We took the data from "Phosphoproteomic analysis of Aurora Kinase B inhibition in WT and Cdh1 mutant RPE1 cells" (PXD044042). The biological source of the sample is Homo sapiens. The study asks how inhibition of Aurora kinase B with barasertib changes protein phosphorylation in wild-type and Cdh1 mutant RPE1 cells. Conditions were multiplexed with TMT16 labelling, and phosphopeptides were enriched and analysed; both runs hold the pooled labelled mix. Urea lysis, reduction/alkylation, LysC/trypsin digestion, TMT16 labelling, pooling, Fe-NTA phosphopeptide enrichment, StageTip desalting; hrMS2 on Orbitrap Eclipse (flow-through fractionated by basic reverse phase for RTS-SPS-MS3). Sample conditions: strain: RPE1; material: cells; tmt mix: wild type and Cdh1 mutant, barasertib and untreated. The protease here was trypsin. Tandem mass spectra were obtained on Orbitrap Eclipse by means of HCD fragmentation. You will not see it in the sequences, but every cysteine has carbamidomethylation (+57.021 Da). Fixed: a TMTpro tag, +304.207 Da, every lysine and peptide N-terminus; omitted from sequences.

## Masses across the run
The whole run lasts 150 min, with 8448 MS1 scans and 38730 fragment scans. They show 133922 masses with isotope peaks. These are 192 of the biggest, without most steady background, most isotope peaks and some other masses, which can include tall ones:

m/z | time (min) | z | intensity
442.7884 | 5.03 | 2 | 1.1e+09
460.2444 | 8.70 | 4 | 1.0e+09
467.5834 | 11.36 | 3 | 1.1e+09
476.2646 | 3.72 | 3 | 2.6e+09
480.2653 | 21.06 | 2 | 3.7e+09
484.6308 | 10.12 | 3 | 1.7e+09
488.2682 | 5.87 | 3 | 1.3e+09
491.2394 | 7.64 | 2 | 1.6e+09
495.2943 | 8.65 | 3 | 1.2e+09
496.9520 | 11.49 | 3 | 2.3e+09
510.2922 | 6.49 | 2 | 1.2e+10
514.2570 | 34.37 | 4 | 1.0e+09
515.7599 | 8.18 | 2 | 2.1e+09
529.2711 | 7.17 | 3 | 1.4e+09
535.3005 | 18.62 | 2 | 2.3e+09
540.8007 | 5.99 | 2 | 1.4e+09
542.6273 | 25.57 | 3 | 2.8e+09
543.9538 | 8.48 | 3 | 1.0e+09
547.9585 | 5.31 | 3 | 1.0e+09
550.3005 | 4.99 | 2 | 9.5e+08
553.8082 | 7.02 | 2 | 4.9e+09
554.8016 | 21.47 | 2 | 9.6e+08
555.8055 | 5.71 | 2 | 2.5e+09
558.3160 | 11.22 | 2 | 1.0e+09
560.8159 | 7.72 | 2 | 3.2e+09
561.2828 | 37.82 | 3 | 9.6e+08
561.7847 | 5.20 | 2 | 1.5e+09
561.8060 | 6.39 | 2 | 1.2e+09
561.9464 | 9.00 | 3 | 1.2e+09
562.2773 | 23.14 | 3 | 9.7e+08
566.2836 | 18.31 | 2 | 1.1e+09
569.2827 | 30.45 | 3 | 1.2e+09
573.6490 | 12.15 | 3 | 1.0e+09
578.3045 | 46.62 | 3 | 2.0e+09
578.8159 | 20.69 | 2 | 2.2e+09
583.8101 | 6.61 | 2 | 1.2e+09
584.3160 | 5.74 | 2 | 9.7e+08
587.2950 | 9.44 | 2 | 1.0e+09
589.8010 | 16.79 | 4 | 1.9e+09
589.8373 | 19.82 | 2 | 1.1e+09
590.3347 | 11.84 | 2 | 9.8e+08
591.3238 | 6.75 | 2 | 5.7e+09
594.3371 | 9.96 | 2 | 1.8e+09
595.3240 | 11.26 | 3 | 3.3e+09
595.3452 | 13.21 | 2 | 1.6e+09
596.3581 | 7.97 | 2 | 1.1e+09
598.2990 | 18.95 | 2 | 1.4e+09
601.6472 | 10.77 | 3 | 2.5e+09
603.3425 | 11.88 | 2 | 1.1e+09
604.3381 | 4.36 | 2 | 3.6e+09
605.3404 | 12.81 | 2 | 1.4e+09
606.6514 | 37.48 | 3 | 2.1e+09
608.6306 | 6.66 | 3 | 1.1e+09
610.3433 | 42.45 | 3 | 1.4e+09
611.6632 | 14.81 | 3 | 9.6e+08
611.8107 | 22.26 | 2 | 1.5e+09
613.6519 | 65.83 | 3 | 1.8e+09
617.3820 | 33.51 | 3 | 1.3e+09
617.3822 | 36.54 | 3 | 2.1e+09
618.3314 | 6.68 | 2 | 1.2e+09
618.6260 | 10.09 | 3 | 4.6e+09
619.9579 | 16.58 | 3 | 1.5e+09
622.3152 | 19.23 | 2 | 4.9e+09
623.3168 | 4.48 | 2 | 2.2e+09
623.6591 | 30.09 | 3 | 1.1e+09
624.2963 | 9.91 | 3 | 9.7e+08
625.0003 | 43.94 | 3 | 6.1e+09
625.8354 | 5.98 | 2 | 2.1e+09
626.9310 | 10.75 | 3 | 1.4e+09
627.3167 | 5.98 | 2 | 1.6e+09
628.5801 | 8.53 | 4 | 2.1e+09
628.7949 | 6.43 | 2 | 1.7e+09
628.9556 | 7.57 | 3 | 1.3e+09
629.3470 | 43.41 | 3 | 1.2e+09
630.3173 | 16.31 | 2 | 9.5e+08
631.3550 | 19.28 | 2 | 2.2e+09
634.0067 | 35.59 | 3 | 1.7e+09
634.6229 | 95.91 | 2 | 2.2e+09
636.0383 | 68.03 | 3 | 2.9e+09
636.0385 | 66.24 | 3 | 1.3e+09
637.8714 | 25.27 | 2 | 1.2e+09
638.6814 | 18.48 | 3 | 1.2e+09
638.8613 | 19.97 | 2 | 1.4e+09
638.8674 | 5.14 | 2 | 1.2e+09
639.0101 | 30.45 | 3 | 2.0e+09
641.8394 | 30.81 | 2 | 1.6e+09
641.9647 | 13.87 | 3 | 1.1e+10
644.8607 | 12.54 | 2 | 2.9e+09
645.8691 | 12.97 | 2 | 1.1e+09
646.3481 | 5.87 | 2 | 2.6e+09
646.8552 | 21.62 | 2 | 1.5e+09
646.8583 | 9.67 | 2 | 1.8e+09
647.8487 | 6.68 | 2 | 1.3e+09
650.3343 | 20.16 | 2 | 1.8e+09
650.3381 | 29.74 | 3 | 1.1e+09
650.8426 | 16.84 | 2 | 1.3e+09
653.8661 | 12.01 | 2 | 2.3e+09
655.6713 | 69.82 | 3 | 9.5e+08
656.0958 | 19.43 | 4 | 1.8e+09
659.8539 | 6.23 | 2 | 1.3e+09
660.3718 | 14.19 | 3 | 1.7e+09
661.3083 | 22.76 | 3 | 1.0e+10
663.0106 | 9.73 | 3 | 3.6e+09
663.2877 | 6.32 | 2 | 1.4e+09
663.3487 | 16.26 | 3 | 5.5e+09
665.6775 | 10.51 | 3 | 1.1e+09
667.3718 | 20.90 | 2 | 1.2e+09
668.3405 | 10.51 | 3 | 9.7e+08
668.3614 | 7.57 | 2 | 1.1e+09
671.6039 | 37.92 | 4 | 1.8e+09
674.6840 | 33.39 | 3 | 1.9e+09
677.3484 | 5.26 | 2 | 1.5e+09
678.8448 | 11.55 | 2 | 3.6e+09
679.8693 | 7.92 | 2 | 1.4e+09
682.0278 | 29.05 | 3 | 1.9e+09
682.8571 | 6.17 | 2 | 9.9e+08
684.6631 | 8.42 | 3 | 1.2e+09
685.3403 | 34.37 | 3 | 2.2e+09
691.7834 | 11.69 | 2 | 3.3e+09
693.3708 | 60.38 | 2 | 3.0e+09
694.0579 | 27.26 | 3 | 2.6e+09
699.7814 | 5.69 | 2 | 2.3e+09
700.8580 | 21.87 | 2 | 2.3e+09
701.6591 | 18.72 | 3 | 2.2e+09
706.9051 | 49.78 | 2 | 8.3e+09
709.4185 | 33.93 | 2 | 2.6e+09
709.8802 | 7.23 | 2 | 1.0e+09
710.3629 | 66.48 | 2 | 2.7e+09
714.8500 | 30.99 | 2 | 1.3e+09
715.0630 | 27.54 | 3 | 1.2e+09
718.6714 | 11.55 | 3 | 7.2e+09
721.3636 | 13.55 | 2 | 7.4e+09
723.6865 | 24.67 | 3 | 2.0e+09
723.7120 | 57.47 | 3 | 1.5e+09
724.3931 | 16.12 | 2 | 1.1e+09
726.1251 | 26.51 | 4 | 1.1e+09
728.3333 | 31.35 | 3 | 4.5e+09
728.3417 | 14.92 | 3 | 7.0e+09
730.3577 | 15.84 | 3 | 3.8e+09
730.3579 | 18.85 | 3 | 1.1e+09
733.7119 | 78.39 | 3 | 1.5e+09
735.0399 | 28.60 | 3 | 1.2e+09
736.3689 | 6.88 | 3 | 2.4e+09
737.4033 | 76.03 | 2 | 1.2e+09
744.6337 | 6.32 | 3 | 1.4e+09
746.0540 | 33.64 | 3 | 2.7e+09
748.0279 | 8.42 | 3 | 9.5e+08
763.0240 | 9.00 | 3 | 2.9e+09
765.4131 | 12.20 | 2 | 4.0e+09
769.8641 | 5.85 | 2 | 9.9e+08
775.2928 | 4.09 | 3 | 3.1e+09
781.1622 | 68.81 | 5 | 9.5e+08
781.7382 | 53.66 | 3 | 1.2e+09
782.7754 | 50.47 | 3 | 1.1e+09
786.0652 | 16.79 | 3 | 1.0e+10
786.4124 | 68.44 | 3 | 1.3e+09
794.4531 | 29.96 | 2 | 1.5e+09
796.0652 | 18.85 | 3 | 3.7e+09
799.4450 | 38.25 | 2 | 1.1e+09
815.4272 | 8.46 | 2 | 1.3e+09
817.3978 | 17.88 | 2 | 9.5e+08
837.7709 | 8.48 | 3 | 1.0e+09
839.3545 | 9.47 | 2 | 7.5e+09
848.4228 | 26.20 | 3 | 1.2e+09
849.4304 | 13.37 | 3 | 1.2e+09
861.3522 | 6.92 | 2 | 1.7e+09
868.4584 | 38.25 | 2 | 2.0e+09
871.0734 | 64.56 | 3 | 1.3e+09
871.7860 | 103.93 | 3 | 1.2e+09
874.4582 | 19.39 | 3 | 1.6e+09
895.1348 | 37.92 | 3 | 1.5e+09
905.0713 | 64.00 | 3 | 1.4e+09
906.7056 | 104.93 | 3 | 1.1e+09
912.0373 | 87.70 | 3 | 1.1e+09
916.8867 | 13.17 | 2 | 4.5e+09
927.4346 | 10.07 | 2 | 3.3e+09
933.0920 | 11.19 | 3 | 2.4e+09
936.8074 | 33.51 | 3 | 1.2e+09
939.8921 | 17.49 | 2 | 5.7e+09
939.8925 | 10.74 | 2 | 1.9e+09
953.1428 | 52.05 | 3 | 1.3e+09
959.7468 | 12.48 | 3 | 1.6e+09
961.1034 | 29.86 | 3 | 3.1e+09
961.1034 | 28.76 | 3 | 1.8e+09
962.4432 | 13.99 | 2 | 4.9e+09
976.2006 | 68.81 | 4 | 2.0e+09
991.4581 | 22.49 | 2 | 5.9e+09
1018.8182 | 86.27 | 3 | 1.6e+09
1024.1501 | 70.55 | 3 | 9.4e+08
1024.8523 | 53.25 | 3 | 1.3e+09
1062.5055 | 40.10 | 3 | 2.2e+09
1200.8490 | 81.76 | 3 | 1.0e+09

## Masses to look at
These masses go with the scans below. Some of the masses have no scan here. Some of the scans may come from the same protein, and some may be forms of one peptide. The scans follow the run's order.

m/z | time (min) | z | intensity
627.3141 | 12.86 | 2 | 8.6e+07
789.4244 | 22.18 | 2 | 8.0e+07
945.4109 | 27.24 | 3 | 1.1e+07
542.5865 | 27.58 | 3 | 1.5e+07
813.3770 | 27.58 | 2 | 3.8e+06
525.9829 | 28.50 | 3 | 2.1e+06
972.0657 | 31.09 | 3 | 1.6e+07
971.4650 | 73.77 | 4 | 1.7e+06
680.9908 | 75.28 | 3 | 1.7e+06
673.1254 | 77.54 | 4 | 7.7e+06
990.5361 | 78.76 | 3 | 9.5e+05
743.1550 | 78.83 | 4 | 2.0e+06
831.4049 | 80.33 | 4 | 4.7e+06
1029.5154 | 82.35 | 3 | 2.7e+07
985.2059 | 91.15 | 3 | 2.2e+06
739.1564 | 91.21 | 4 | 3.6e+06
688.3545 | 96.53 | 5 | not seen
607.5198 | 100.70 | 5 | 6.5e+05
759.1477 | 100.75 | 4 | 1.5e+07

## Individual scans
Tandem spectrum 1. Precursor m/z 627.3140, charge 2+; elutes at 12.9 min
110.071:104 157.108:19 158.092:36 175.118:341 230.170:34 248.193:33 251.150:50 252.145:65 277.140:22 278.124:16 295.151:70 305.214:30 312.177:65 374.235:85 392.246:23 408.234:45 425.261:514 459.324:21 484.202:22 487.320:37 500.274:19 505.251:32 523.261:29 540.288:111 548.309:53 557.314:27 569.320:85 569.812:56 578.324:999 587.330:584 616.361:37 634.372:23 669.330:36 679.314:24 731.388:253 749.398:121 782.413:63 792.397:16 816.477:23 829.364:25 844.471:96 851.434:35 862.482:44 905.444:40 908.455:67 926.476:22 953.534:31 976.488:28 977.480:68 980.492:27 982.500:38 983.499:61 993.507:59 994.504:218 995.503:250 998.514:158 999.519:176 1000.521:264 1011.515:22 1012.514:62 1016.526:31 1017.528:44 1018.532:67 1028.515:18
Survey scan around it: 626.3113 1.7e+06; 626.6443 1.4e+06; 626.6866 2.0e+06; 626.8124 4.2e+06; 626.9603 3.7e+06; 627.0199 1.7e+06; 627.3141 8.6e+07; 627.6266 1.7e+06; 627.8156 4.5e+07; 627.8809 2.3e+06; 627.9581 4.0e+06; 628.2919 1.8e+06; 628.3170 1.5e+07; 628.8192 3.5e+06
Fragment annotation:
- y1, 175.118
- y2, 312.177
- y3, 425.261
- y4, 540.288
- y5, 669.330
- y6, 782.413
- b4, 829.364
- y1-H2O, 157.108
- y1-NH3, 158.092
- y2-NH3, 295.151
- y3-NH3, 408.234
- y4-NH3, 523.261
- b2-H3PO4, 487.320
- b3-H3PO4, 616.361
- b4-H3PO4, 731.388
- b5-H3PO4, 844.471
- precursor-H3PO4++, 578.324
- int. LH, 251.150
- Imm-H, 110.071
- tag ion, 305.214
Assignment: S[Phospho]IEDLHR [50%]; or S[Phospho]LEDIHR [50%]
Mass alone cannot separate the I and L versions.
From: Formin-like protein 2 (FMNL2, Q96PY5) (or a close relative)

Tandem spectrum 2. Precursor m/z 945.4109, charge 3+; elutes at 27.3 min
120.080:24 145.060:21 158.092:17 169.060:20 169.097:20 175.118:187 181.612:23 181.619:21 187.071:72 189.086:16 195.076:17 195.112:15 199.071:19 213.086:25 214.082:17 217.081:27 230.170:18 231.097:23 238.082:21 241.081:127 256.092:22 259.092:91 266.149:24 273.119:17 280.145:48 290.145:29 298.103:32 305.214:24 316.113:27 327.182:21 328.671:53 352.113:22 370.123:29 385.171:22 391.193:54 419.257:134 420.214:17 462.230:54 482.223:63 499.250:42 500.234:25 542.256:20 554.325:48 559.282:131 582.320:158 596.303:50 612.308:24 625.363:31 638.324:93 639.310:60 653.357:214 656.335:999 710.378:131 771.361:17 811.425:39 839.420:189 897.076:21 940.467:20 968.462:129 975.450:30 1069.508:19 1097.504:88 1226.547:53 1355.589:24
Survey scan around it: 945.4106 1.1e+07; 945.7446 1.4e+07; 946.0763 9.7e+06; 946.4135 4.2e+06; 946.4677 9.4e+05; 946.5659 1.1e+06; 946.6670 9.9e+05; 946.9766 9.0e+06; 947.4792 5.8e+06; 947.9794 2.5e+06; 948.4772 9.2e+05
Fragment annotation:
- y1, 175.118
- y2, 290.145
- y3, 391.193
- y4, 462.230
- y5, 559.282
- y5++, 280.145
- y6, 656.335
- y6++, 328.671
- y7, 771.361
- y9, 975.450
- b1, 419.257
- b2, 582.320
- b3, 653.357
- b4, 710.378
- b5, 839.420
- b6, 968.462
- b7, 1097.504
- b8, 1226.547
- b9, 1355.589
- y1-NH3, 158.092
- y2-NH3, 273.119
- y5-NH3, 542.256
- y6-H2O, 638.324
- y6-NH3, 639.310
- a2, 554.325
- a3, 625.363
- a5, 811.425
- a6, 940.467
- a7, 1069.508
- int. GS, 145.060
- int. GE-H2O, 169.060
- int. PA, 169.097
- int. GE, 187.071
- int. SE-CO, 189.086
- int. PP, 195.112
- int. SE-H2O, 199.071
- int. DP, 213.086
- int. SE, 217.081
- int. EE-CO, 231.097
- int. EE-H2O, 241.081
- int. EE, 259.092
- int. PPA, 266.149
- int. GEE-H2O, 298.103
- int. GEE, 316.113
- int. PATD, 385.171
- int. PPATD, 482.223
- Imm-F, 120.080
- tag ion, 305.214
Assignment: NYAGEEEEEGSGSSEGFDPPATDR [99%]
From: Y-box-binding protein 3 (YBX3, P16989)

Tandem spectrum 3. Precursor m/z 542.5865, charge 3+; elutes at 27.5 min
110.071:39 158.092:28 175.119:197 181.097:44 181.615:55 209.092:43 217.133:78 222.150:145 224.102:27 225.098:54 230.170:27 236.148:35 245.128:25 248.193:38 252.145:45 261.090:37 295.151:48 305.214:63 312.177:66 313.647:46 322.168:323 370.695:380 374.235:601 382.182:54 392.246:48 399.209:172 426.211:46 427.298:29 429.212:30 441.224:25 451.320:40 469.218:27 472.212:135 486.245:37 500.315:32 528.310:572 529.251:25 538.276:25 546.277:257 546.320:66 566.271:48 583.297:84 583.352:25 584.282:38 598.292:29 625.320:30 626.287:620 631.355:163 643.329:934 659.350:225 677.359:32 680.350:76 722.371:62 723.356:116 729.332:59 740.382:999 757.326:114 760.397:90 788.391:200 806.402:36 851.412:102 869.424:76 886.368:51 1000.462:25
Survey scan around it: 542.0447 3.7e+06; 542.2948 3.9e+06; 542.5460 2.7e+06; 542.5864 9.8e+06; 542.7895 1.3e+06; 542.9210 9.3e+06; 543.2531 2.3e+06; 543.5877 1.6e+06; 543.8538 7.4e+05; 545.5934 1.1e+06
Fragment annotation:
- y1, 175.119
- y2, 312.177
- y3, 399.209
- y4, 546.277
- y5, 643.329
- y5++, 322.168
- y6, 740.382
- y6++, 370.695
- y7, 869.424
- y8, 1000.462
- y9++, 529.251
- b1, 472.212
- b3, 626.287
- b4, 757.326
- b5, 886.368
- y1-NH3, 158.092
- y2-NH3, 295.151
- y3-NH3, 382.182
- y5-H2O, 625.320
- y6-H2O, 722.371
- y6-NH3, 723.356
- y7-H2O, 851.412
- y7-H2O++, 426.211
- b3-H3PO4, 528.310
- b4-H3PO4, 659.350
- b5-H3PO4, 788.391
- a3, 598.292
- a4, 729.332
- int. PF-CO, 217.133
- int. SH, 225.098
- int. PF, 245.128
- int. ME, 261.090
- int. PPFS, 429.212
- int. PFSH, 469.218
- int. PPFSH, 566.271
- Imm-H, 110.071
- tag ion, 305.214
Assignment: S[Phospho]PGMEPPFSHR [99%]
From: Telomerase protein component 1 (TEP1, Q99973)

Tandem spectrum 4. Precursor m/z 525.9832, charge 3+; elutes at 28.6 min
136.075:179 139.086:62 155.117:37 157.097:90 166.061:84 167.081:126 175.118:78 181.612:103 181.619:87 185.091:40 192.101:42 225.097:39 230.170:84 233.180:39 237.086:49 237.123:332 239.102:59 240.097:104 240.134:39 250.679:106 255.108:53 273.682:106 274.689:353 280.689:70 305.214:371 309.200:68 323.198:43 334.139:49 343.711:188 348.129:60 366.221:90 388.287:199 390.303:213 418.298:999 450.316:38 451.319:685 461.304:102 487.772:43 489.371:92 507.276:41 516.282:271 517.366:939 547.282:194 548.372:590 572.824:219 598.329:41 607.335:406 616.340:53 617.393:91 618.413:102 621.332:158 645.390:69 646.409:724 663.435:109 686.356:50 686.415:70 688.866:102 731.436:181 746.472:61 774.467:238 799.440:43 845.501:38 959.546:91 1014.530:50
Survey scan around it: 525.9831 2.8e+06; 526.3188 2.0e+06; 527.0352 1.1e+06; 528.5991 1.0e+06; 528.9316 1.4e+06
Fragment annotation:
- y1, 451.319
- y2, 548.372
- y2++, 274.689
- y3, 617.393
- y3++, 309.200
- y4, 731.436
- y4++, 366.221
- b1, 418.298
- b2, 517.366
- b3, 646.409
- b4, 774.467
- b5, 845.501
- b6, 959.546
- a1, 390.303
- a2, 489.371
- a3, 618.413
- a4, 746.472
- int. S[Dehydrated]P-CO, 139.086
- int. S[Dehydrated]P, 167.081
- int. ANS[Dehydrated], 255.108
- tag ion, 305.214
Assignment: LVEQANS[Dehydrated]PK [90%]
From: Pre-mRNA-splicing factor SLU7 (SLU7, O95391)

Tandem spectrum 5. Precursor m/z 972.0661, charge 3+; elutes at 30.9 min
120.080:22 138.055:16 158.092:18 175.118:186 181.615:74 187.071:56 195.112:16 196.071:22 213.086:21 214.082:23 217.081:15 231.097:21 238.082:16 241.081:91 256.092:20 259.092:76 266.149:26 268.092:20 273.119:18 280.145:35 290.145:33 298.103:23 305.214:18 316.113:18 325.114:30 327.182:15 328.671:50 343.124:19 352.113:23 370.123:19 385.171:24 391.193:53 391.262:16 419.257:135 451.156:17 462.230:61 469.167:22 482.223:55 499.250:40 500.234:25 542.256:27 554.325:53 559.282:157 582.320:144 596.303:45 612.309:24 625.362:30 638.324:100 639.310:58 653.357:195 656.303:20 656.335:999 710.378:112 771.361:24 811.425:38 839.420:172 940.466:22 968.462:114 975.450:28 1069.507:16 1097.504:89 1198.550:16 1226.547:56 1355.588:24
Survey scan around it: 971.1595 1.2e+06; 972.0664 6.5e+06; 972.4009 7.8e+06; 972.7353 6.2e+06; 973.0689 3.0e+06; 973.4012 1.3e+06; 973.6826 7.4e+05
Fragment annotation:
- y1, 175.118
- y2, 290.145
- y3, 391.193
- y4, 462.230
- y5, 559.282
- y5++, 280.145
- y6, 656.335
- y6++, 328.671
- y7, 771.361
- y9, 975.450
- b1, 419.257
- b2, 582.320
- b3, 653.357
- b4, 710.378
- b5, 839.420
- b6, 968.462
- b7, 1097.504
- b8, 1226.547
- b9, 1355.588
- y1-NH3, 158.092
- y2-NH3, 273.119
- y5-NH3, 542.256
- y6-H2O, 638.324
- y6-NH3, 639.310
- a1, 391.262
- a2, 554.325
- a3, 625.362
- a5, 811.425
- a6, 940.466
- a7, 1069.507
- a8, 1198.550
- int. GE, 187.071
- int. PP, 195.112
- int. DP, 213.086
- int. TD, 217.081
- int. EE-CO, 231.097
- int. EE-H2O, 241.081
- int. EE, 259.092
- int. PPA, 266.149
- int. GEE-H2O, 298.103
- int. GEE, 316.113
- int. PATD, 385.171
- int. PPATD, 482.223
- Imm-F, 120.080
- tag ion, 305.214
Assignment: NYAGEEEEEGSGSS[Phospho]EGFDPPATDR [40%]; or NYAGEEEEEGSGS[Phospho]SEGFDPPATDR [35%]; or NYAGEEEEEGS[Phospho]GSSEGFDPPATDR [25%]
The doubt is over which residue is modified.
From: Y-box-binding protein 3 (YBX3, P16989)

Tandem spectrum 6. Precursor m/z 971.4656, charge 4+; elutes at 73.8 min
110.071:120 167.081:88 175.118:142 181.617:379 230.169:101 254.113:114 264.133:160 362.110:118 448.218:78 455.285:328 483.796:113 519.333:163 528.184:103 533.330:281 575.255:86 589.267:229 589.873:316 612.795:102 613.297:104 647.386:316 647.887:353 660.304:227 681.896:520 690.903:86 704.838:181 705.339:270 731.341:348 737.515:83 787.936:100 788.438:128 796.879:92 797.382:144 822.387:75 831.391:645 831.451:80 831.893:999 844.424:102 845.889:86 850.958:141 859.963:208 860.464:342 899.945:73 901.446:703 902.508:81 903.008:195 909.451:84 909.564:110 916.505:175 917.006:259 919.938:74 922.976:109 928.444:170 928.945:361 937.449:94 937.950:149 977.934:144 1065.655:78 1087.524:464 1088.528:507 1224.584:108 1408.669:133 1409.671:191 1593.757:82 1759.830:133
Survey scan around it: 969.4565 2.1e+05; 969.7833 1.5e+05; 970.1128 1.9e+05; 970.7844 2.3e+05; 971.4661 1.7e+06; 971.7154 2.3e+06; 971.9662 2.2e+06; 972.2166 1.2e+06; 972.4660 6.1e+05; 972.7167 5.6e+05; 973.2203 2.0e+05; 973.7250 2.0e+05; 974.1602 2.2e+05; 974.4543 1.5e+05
Fragment annotation:
- y1, 175.118
- y7, 589.267
- y8, 660.304
- y9, 731.341
- y10, 844.424
- y11, 901.446
- y12, 1087.524
- y13, 1224.584
- y13++, 612.795
- y15, 1408.669
- y15++, 704.838
- y17++, 796.879
- b1, 737.515
- b3, 909.564
- b3++, 455.285
- b4++, 483.796
- b5, 1065.655
- b5++, 533.330
- b6++, 589.873
- b7++, 647.386
- y18-H3PO4++, 831.391
- y20-H3PO4++, 928.444
- b8-H3PO4++, 681.896
- b10-H3PO4++, 787.936
- b11-H3PO4++, 831.451
- b12-H3PO4++, 859.963
- b12-H2O++, 899.945
- b13-H3PO4++, 916.505
- int. PPS[Phospho], 362.110
- Imm-H, 110.071
- y13++ iso1, 613.297
- b7++ iso1, 647.887
- y15++ iso1, 705.339
- b10-H3PO4++ iso1, 788.438
- y17++ iso1, 797.382
- y18-H3PO4++ iso1, 831.893
- b12-H3PO4++ iso1, 860.464
- b13-H3PO4++ iso1, 917.006
- y20-H3PO4++ iso1, 928.945
- y12 iso1, 1088.528
- y15 iso1, 1409.671
Assignment: KGDGVLDS[Phospho]PDSGLPPS[Phospho]PSPSHWGLAAGGGGGER [80%]; or KGDGVLDS[Phospho]PDSGLPPSPS[Phospho]PSHWGLAAGGGGGER [15%]
The doubt is over which residue is modified.
From: Refilin-B (RFLNB, Q8N5W9)

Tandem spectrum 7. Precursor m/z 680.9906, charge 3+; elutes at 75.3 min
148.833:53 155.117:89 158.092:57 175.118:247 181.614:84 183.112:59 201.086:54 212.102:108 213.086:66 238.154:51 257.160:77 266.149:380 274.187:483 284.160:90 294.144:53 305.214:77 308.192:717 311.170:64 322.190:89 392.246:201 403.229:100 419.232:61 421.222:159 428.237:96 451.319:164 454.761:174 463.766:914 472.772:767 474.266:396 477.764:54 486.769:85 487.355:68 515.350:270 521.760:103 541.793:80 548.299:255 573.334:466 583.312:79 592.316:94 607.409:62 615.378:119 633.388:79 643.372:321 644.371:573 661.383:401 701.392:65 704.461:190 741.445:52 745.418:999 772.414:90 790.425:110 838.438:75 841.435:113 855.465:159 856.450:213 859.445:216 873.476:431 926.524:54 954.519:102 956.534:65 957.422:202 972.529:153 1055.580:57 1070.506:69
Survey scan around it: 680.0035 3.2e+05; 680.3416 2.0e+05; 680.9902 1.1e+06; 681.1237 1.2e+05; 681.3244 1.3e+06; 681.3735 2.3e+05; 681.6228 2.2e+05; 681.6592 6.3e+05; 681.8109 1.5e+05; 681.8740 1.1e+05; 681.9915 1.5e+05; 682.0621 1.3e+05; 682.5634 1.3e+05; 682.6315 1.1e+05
Fragment annotation:
- y1, 175.118
- y2, 274.187
- y3, 403.229
- y4, 474.266
- y5, 573.334
- y6, 644.371
- y7, 745.418
- y8, 873.476
- b1, 392.246
- y1-NH3, 158.092
- y2-NH3, 257.160
- y8-H2O, 855.465
- y8-NH3, 856.450
- y8-H2O++, 428.237
- y10-H3PO4, 1055.580
- b3-H3PO4, 548.299
- b4-H3PO4, 661.383
- b5-H3PO4, 790.425
- b6-H3PO4, 957.422
- b7-H3PO4, 1070.506
- int. AE, 201.086
- tag ion, 305.214
Assignment: SSS[Phospho]LES[Phospho]LQTAVAEVR [65%]; or SS[Phospho]SLES[Phospho]LQTAVAEVR [35%]
The doubt is over which residue is modified.
From: Partitioning defective 3 homolog B (PARD3B, Q8TEW8)

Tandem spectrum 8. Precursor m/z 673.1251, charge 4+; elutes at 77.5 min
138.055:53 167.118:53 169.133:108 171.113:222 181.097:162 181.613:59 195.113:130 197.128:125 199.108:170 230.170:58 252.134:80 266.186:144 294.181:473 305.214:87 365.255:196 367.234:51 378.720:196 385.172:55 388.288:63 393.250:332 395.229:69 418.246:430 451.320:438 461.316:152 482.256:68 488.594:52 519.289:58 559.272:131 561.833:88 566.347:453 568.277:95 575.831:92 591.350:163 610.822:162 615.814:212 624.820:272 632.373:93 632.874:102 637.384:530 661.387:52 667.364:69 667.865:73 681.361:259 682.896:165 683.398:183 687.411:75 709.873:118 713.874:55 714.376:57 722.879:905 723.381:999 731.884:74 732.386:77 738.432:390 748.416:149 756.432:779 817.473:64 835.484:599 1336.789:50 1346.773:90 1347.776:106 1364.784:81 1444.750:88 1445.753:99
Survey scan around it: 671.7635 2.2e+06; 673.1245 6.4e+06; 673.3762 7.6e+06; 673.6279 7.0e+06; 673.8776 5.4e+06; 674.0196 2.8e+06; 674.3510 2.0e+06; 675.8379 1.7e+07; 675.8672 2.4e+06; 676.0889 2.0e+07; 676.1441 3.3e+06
Fragment annotation:
- y1, 451.320
- y2, 566.347
- y3, 637.384
- y4, 738.432
- y5, 835.484
- y5++, 418.246
- b1, 461.316
- b3, 687.411
- b7++, 568.277
- b8++, 624.820
- b9++, 681.361
- b10++, 731.884
- y5-H2O, 817.473
- b4-H3PO4, 756.432
- b4-H3PO4++, 378.720
- b7-H3PO4++, 519.289
- b7-H2O++, 559.272
- b8-H3PO4++, 575.831
- b8-H2O++, 615.814
- b9-H3PO4++, 632.373
- b10-H3PO4, 1364.784
- b10-H2O, 1444.750
- b10-H3PO4++, 682.896
- b10-H2O++, 722.879
- int. PP-CO, 167.118
- int. PV-CO, 169.133
- int. TP-CO, 171.113
- int. TP-H2O, 181.097
- int. PP, 195.113
- int. PV, 197.128
- int. TP, 199.108
- int. PPV, 294.181
- int. PTAD, 385.172
- int. PPVV, 393.250
- int. PPSI, 395.229
- int. PPVVPT, 591.350
- tag ion, 305.214
- b9-H3PO4++ iso1, 632.874
- b10-H3PO4++ iso1, 683.398
- b10-H2O++ iso1, 723.381
- b10++ iso1, 732.386
- b10-H2O iso1, 1445.753
Assignment: RPES[Phospho]PPSILTPPVVPTADK [99%]
From: Protein AF-17 (MLLT6, P55198)

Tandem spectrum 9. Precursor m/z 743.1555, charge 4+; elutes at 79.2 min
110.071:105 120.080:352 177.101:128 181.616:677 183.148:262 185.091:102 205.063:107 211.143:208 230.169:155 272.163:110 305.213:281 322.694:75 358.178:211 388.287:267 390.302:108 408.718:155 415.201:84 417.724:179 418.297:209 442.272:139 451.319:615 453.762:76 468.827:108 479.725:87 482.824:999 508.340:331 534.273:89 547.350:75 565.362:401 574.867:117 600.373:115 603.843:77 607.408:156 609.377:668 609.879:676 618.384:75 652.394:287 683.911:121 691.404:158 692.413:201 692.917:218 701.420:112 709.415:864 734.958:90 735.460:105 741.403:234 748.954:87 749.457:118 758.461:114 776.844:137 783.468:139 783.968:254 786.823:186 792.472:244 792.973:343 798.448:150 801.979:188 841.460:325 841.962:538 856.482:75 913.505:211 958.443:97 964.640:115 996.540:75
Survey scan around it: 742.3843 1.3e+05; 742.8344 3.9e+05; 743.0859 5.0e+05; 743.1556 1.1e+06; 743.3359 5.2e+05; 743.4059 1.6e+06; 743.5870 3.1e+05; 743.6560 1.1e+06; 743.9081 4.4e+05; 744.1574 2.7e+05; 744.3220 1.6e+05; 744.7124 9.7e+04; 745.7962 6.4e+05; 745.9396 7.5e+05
Fragment annotation:
- y1, 451.319
- y2, 565.362
- y3, 652.394
- y4, 709.415
- y5, 856.482
- y6, 913.505
- b1, 418.297
- b4, 964.640
- b4++, 482.824
- b6++, 574.867
- y2-H2O, 547.350
- y4-H2O, 691.404
- y7-CH4SO, 996.540
- b7-H3PO4++, 609.377
- b9-H3PO4++, 701.420
- b9-H2O++, 741.403
- b11-H2O++, 841.460
- a1, 390.302
- int. PL-CO, 183.148
- int. PS, 185.091
- int. M[Oxidation]G, 205.063
- int. PL, 211.143
- int. PLM[Oxidation], 358.178
- int. PLM[Oxidation]G, 415.201
- Imm-F, 120.080
- tag ion, 305.213
- b7-H3PO4++ iso1, 609.879
- b11-H2O++ iso1, 841.962
Assignment: LGGKPSS[Phospho]PSLSPLM[Oxidation]GFGSNK [85%]; or LGGKPSSPS[Phospho]LSPLM[Oxidation]GFGSNK [5%]
The doubt is over which residue is modified.
From: Partitioning defective 3 homolog B (PARD3B, Q8TEW8)

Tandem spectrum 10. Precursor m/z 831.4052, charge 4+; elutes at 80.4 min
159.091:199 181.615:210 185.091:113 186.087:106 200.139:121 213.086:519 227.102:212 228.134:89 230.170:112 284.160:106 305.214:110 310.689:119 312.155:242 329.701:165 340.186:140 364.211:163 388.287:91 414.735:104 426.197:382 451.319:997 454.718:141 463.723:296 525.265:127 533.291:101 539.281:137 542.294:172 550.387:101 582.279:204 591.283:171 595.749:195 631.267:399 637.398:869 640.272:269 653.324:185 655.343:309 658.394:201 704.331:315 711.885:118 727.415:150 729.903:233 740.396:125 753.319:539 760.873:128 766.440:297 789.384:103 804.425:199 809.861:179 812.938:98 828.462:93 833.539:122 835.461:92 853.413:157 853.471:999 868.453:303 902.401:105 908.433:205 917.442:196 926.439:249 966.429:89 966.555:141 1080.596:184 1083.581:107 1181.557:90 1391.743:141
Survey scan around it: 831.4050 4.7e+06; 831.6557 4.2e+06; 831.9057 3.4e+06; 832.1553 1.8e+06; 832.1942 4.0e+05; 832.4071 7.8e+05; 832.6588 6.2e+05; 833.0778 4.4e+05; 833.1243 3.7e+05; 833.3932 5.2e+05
Fragment annotation:
- y1, 451.319
- y2, 637.398
- y3, 766.440
- y4, 853.471
- y5, 966.555
- y6, 1080.596
- y9, 1391.743
- b8++, 640.272
- b10++, 753.319
- b11++, 809.861
- b13++, 902.401
- b14++, 966.429
- y2-NH3++, 310.689
- y4-H2O, 835.461
- b3-H3PO4, 658.394
- b3-H3PO4++, 329.701
- b5-H3PO4, 926.439
- b5-H3PO4++, 463.723
- b7-H2O++, 595.749
- b8-H3PO4, 1181.557
- b8-H3PO4++, 591.283
- b8-H2O++, 631.267
- b10-H3PO4++, 704.331
- b11-H3PO4++, 760.873
- b12-H3PO4++, 789.384
- b13-H3PO4++, 853.413
- b14-H3PO4++, 917.442
- int. PS, 185.091
- int. GQ, 186.087
- int. NI-CO, 200.139
- int. PD, 213.086
- int. PE, 227.102
- int. NI, 228.134
- int. PDV, 312.155
- int. PEL, 340.186
- int. PDVN, 426.197
- int. PELGQ, 525.265
- int. PDVNI, 539.281
- int. PELGQQ, 653.324
- Imm-W, 159.091
- tag ion, 305.214
Assignment: RQS[Phospho]ST[Phospho]PSAPELGQQPDVNISEWK [70%]; or RQS[Phospho]S[Phospho]TPSAPELGQQPDVNISEWK [25%]
The doubt is over which residue is modified.
From: Phosphorylase b kinase regulatory subunit beta (PHKB, Q93100)

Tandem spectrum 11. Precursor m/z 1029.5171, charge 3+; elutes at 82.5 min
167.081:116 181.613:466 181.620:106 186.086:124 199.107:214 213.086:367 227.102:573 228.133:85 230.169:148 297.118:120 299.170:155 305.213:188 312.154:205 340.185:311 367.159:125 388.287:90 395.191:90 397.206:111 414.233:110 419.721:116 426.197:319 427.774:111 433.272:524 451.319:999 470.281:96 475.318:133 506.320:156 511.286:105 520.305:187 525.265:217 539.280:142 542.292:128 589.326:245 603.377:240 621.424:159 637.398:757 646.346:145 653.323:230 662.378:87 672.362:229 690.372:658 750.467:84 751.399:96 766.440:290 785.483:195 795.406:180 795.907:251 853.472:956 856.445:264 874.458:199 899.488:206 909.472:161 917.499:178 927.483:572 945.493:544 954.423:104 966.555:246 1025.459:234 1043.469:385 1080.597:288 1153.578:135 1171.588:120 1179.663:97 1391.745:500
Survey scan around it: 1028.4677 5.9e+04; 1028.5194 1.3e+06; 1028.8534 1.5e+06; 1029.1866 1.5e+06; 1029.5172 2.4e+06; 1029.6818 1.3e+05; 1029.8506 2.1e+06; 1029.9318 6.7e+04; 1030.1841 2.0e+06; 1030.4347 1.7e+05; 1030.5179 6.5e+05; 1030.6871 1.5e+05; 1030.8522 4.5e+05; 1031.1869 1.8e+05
Fragment annotation:
- y1, 451.319
- y2, 637.398
- y3, 766.440
- y4, 853.472
- y5, 966.555
- y6, 1080.597
- y7, 1179.663
- y9, 1391.745
- b1, 433.272
- b2, 520.305
- b7, 1043.469
- y10-H2O++, 751.399
- b3-H3PO4, 589.326
- b4-H3PO4, 690.372
- b6-H3PO4, 874.458
- b6-H2O, 954.423
- b7-H3PO4, 945.493
- b7-H2O, 1025.459
- b9-H3PO4, 1171.588
- int. GQ, 186.086
- int. TP, 199.107
- int. PD, 213.086
- int. PE, 227.102
- int. NI, 228.133
- int. LGQ, 299.170
- int. PDV, 312.154
- int. PEL, 340.185
- int. PELG, 397.206
- int. VNIS, 414.233
- int. PDVN, 426.197
- int. PELGQ, 525.265
- int. PDVNI, 539.280
- int. PELGQQ, 653.323
- tag ion, 305.213
Assignment: QSS[Phospho]TPSAPELGQQPDVNISEWK [50%]; or QSST[Phospho]PSAPELGQQPDVNISEWK [45%]
The doubt is over which residue is modified.
From: Phosphorylase b kinase regulatory subunit beta (PHKB, Q93100)

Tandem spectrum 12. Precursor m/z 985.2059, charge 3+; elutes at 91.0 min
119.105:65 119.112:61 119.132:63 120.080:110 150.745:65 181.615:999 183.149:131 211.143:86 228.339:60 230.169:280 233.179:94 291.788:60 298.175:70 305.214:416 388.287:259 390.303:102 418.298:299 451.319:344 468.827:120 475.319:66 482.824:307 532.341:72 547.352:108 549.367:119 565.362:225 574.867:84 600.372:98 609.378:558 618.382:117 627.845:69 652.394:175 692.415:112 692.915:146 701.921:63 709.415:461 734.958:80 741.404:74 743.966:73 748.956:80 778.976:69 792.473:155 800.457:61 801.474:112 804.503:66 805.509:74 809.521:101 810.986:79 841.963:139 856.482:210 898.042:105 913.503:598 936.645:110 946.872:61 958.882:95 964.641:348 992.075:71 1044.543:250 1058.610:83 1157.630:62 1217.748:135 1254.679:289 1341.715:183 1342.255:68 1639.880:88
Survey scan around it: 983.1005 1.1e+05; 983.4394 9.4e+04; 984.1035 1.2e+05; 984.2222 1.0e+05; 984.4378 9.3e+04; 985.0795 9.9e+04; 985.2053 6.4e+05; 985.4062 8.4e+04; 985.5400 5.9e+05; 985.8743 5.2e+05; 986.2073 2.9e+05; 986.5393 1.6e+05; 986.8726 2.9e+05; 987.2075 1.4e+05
Compared with scan 9, this peptide measures about 16.00 Da lighter. Recurring here: scan 9's b4++, b6++, y1, y2, y3, y4, y5 and y6.
Fragment annotation:
- y1, 451.319
- y2, 565.362
- y3, 652.394
- y4, 709.415
- y5, 856.482
- y6, 913.503
- y7, 1044.543
- y8, 1157.630
- y9, 1254.679
- y9++, 627.845
- y10, 1341.715
- b1, 418.298
- b2, 475.319
- b3, 532.341
- b4, 964.641
- b4++, 482.824
- b6++, 574.867
- y2-H2O, 547.352
- b7-H3PO4, 1217.748
- b7-H3PO4++, 609.378
- b9-H2O++, 741.404
- b11-H3PO4++, 801.474
- a1, 390.303
- a4, 936.645
- int. PL-CO, 183.149
- int. PL, 211.143
- int. PSL, 298.175
- Imm-F, 120.080
- tag ion, 305.214
Assignment: LGGKPSS[Phospho]PSLSPLMGFGSNK [90%]
From: Partitioning defective 3 homolog B (PARD3B, Q8TEW8)

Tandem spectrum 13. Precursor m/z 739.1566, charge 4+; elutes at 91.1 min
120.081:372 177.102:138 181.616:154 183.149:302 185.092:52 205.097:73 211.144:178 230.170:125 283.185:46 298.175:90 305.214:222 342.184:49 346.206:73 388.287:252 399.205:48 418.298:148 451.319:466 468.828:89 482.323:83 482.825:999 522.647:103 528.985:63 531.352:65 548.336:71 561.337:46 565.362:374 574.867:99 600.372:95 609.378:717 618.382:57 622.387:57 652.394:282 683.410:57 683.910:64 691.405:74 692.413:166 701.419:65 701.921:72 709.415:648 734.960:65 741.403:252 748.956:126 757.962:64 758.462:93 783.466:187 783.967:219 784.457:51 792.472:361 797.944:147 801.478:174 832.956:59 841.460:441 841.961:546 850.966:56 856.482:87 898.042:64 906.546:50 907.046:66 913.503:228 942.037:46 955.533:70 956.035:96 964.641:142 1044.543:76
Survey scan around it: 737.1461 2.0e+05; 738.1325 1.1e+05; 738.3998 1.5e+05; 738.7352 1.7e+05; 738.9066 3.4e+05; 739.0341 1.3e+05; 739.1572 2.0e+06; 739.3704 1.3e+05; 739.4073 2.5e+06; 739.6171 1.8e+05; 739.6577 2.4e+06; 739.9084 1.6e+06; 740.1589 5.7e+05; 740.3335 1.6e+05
The same neutral mass as scan 12, at another charge and at about the same time. Recurring here: that scan's b6++, y1, y2, y3, y4, y5, y6 and y7.
Fragment annotation:
- y1, 451.319
- y2, 565.362
- y2++, 283.185
- y3, 652.394
- y4, 709.415
- y5, 856.482
- y6, 913.503
- y7, 1044.543
- b1, 418.298
- b4, 964.641
- b4++, 482.825
- b5++, 531.352
- b6++, 574.867
- b13++, 955.533
- y2-NH3, 548.336
- y4-H2O, 691.405
- y4-H2O++, 346.206
- b7-H3PO4++, 609.378
- b9-H3PO4++, 701.419
- b9-H2O++, 741.403
- b10-H3PO4++, 757.962
- b10-H2O++, 797.944
- b11-H3PO4++, 801.478
- b11-H2O++, 841.460
- b13-H3PO4++, 906.546
- int. GF-CO, 177.102
- int. PL-CO, 183.149
- int. PS, 185.092
- int. GF, 205.097
- int. PL, 211.144
- int. PSL, 298.175
- int. PLM, 342.184
- int. PLMG, 399.205
- Imm-F, 120.081
- tag ion, 305.214
- b9-H3PO4++ iso1, 701.921
- b10-H3PO4++ iso1, 758.462
- b11-H2O++ iso1, 841.961
- b13-H3PO4++ iso1, 907.046
- b13++ iso1, 956.035
Assignment: LGGKPSS[Phospho]PSLSPLMGFGSNK [90%]; or LGGKPSSPS[Phospho]LSPLMGFGSNK [5%]
The doubt is over which residue is modified.
From: Partitioning defective 3 homolog B (PARD3B, Q8TEW8)

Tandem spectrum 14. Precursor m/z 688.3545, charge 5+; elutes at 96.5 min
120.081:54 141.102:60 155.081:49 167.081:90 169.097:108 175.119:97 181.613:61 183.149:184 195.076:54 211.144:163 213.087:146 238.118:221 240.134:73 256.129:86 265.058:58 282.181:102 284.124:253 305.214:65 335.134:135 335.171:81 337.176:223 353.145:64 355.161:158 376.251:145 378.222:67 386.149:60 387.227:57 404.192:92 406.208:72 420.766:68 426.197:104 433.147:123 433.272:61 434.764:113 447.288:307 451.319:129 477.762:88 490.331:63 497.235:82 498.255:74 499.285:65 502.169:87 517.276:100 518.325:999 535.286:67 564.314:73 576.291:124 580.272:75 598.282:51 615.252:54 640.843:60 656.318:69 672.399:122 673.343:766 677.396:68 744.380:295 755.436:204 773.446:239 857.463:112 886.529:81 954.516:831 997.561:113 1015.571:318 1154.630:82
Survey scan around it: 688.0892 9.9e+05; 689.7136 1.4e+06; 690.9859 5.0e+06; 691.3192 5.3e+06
Fragment annotation:
- y1, 175.119
- y5, 576.291
- y6, 673.343
- y6++, 337.176
- y7, 744.380
- y8, 857.463
- y9, 954.516
- y9++, 477.762
- y11, 1154.630
- b1, 376.251
- b2, 447.288
- b3, 518.325
- b5, 672.399
- b6, 773.446
- b7, 886.529
- b8, 1015.571
- y6-NH3, 656.318
- b6-H2O, 755.436
- b8-H2O, 997.561
- a3, 490.331
- int. AP-CO, 141.102
- int. PG, 155.081
- int. AP, 169.097
- int. LP-CO, 183.149
- int. LP, 211.144
- int. PD, 213.087
- int. PGT-H2O, 238.118
- int. AAP, 240.134
- int. PGT, 256.129
- int. PS[Phospho], 265.058
- int. PLA, 282.181
- int. PDA, 284.124
- int. PDAA, 355.161
- int. APGC, 386.149
- int. PDAAA, 426.197
- int. APS[Phospho]P, 433.147
- int. PDAAAA, 497.235
- int. PGTLE, 498.255
- tag ion, 305.214
Assignment: AAAPGTLEPDAAAATPAAPS[Phospho]PASLPLAPGCALR [60%]; or AAAPGTLEPDAAAAT[Phospho]PAAPSPASLPLAPGCALR [25%]
The doubt is over which residue is modified.
From: Refilin-B (RFLNB, Q8N5W9)

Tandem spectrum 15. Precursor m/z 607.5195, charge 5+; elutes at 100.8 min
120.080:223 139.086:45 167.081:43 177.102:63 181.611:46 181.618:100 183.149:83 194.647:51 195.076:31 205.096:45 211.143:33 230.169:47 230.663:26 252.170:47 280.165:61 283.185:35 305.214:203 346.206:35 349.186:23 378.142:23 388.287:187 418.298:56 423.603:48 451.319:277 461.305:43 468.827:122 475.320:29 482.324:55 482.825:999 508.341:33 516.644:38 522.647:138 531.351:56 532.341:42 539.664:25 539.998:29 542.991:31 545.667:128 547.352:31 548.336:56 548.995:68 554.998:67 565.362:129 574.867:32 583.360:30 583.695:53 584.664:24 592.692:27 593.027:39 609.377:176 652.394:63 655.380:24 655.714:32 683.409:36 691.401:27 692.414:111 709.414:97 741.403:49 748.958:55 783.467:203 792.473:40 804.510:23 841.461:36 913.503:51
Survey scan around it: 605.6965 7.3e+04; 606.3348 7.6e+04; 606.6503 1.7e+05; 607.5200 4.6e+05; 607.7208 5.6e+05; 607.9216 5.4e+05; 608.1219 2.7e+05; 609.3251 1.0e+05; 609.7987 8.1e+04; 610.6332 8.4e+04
Relative to scan 13, the neutral mass is about 79.96 Da heavier. Recurring here: scan 13's b5++, b6++, y1, y2, y2++, y3, y4 and y6.
Fragment annotation:
- y1, 451.319
- y2, 565.362
- y2++, 283.185
- y3, 652.394
- y4, 709.414
- y6, 913.503
- b1, 418.298
- b2, 475.320
- b3, 532.341
- b4++, 482.825
- b5++, 531.351
- b6++, 574.867
- y2-H2O, 547.352
- y2-NH3, 548.336
- y4-H2O, 691.401
- y4-H2O++, 346.206
- b7-H3PO4++, 609.377
- b9-H3PO4++, 741.403
- b11-H3PO4++, 841.461
- int. GF-CO, 177.102
- int. PL-CO, 183.149
- int. GF, 205.096
- int. PL, 211.143
- int. PS[Phospho]L, 378.142
- Imm-F, 120.080
- tag ion, 305.214
Assignment: LGGKPSS[Phospho]PS[Phospho]LSPLMGFGSNK [60%]; or LGGKPSS[Phospho]PSLS[Phospho]PLMGFGSNK [35%]
The doubt is over which residue is modified.
From: Partitioning defective 3 homolog B (PARD3B, Q8TEW8)

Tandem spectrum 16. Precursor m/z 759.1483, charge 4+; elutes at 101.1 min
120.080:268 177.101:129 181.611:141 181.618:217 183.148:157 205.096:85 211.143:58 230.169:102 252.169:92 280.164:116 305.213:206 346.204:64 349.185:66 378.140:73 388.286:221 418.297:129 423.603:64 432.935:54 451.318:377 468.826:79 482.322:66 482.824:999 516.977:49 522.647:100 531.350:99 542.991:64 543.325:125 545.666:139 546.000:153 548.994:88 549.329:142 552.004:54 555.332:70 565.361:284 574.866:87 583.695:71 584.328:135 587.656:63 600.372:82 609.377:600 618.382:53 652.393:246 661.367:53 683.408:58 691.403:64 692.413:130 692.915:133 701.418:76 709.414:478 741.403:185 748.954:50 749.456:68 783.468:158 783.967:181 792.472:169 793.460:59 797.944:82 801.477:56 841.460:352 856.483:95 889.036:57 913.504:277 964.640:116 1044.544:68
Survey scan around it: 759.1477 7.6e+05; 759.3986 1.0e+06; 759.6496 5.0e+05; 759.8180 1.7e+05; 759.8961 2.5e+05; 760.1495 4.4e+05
Fragment annotation:
- y1, 451.318
- y2, 565.361
- y3, 652.393
- y4, 709.414
- y5, 856.483
- y6, 913.504
- y7, 1044.544
- b1, 418.297
- b4, 964.640
- b4++, 482.824
- b5++, 531.350
- b6++, 574.866
- y4-H2O, 691.403
- y4-H2O++, 346.204
- b7-H3PO4++, 609.377
- b9-H3PO4++, 741.403
- b10-H3PO4++, 797.944
- b11-H3PO4++, 841.460
- int. GF-CO, 177.101
- int. PL-CO, 183.148
- int. GF, 205.096
- int. PL, 211.143
- int. PS[Phospho]L, 378.140
- Imm-F, 120.080
- tag ion, 305.213
Assignment: LGGKPSS[Phospho]PS[Phospho]LSPLMGFGSNK [45%]; or LGGKPSS[Phospho]PSLS[Phospho]PLMGFGSNK [45%]
The doubt is over which residue is modified.
From: Partitioning defective 3 homolog B (PARD3B, Q8TEW8)

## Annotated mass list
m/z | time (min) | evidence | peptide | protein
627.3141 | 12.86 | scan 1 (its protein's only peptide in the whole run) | S[Phospho]IEDLHR (I or L uncertain) | FMNL2 (or a close relative) (rests on one peptide)
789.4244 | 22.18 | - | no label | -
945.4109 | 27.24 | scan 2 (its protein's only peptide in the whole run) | NYAGEEEEEGSGSSEGFDPPATDR | YBX3 (rests on one peptide)
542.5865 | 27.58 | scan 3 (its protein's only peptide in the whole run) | S[Phospho]PGMEPPFSHR | TEP1 (rests on one peptide)
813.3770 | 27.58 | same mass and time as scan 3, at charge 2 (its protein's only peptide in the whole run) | S[Phospho]PGMEPPFSHR | TEP1 (rests on one peptide)
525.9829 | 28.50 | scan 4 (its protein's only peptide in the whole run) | LVEQANS[Dehydrated]PK | SLU7 (rests on one peptide)
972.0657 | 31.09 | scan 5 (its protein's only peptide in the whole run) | NYAGEEEEEGSGSS[Phospho]EGFDPPATDR (site uncertain) | YBX3 (rests on one peptide)
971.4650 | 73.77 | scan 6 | KGDGVLDS[Phospho]PDSGLPPS[Phospho]PSPSHWGLAAGGGGGER (site uncertain) | RFLNB
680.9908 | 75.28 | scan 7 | SSS[Phospho]LES[Phospho]LQTAVAEVR (site uncertain) | PARD3B
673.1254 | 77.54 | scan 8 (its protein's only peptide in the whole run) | RPES[Phospho]PPSILTPPVVPTADK | MLLT6 (rests on one peptide)
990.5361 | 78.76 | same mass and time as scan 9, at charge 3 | LGGKPSS[Phospho]PSLSPLM[Oxidation]GFGSNK (site uncertain) | PARD3B
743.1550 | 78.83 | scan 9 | LGGKPSS[Phospho]PSLSPLM[Oxidation]GFGSNK (site uncertain) | PARD3B
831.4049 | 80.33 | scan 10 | RQS[Phospho]ST[Phospho]PSAPELGQQPDVNISEWK (site uncertain) | PHKB
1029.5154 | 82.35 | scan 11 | QSS[Phospho]TPSAPELGQQPDVNISEWK (site uncertain) | PHKB
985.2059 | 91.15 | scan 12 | LGGKPSS[Phospho]PSLSPLMGFGSNK | PARD3B
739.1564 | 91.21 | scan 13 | LGGKPSS[Phospho]PSLSPLMGFGSNK (site uncertain) | PARD3B
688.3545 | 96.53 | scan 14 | AAAPGTLEPDAAAATPAAPS[Phospho]PASLPLAPGCALR (site uncertain) | RFLNB
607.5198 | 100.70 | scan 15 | LGGKPSS[Phospho]PS[Phospho]LSPLMGFGSNK (site uncertain) | PARD3B
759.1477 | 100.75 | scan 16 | LGGKPSS[Phospho]PS[Phospho]LSPLMGFGSNK (site uncertain) | PARD3B

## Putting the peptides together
- Scans 6 and 14: 2 peptides of Refilin-B (RFLNB, Q8N5W9). These scans cover residues 19-84 of its 214 residues.
- Scans 7, 9, 12, 13, 15 and 16: 2 peptides of Partitioning defective 3 homolog B (PARD3B, Q8TEW8). These scans cover residues 358-377 and 744-758 of its 1205 residues.
- Scans 10 and 11: 2 peptides of Phosphorylase b kinase regulatory subunit beta (PHKB, Q93100). These scans cover residues 698-720 of its 1093 residues.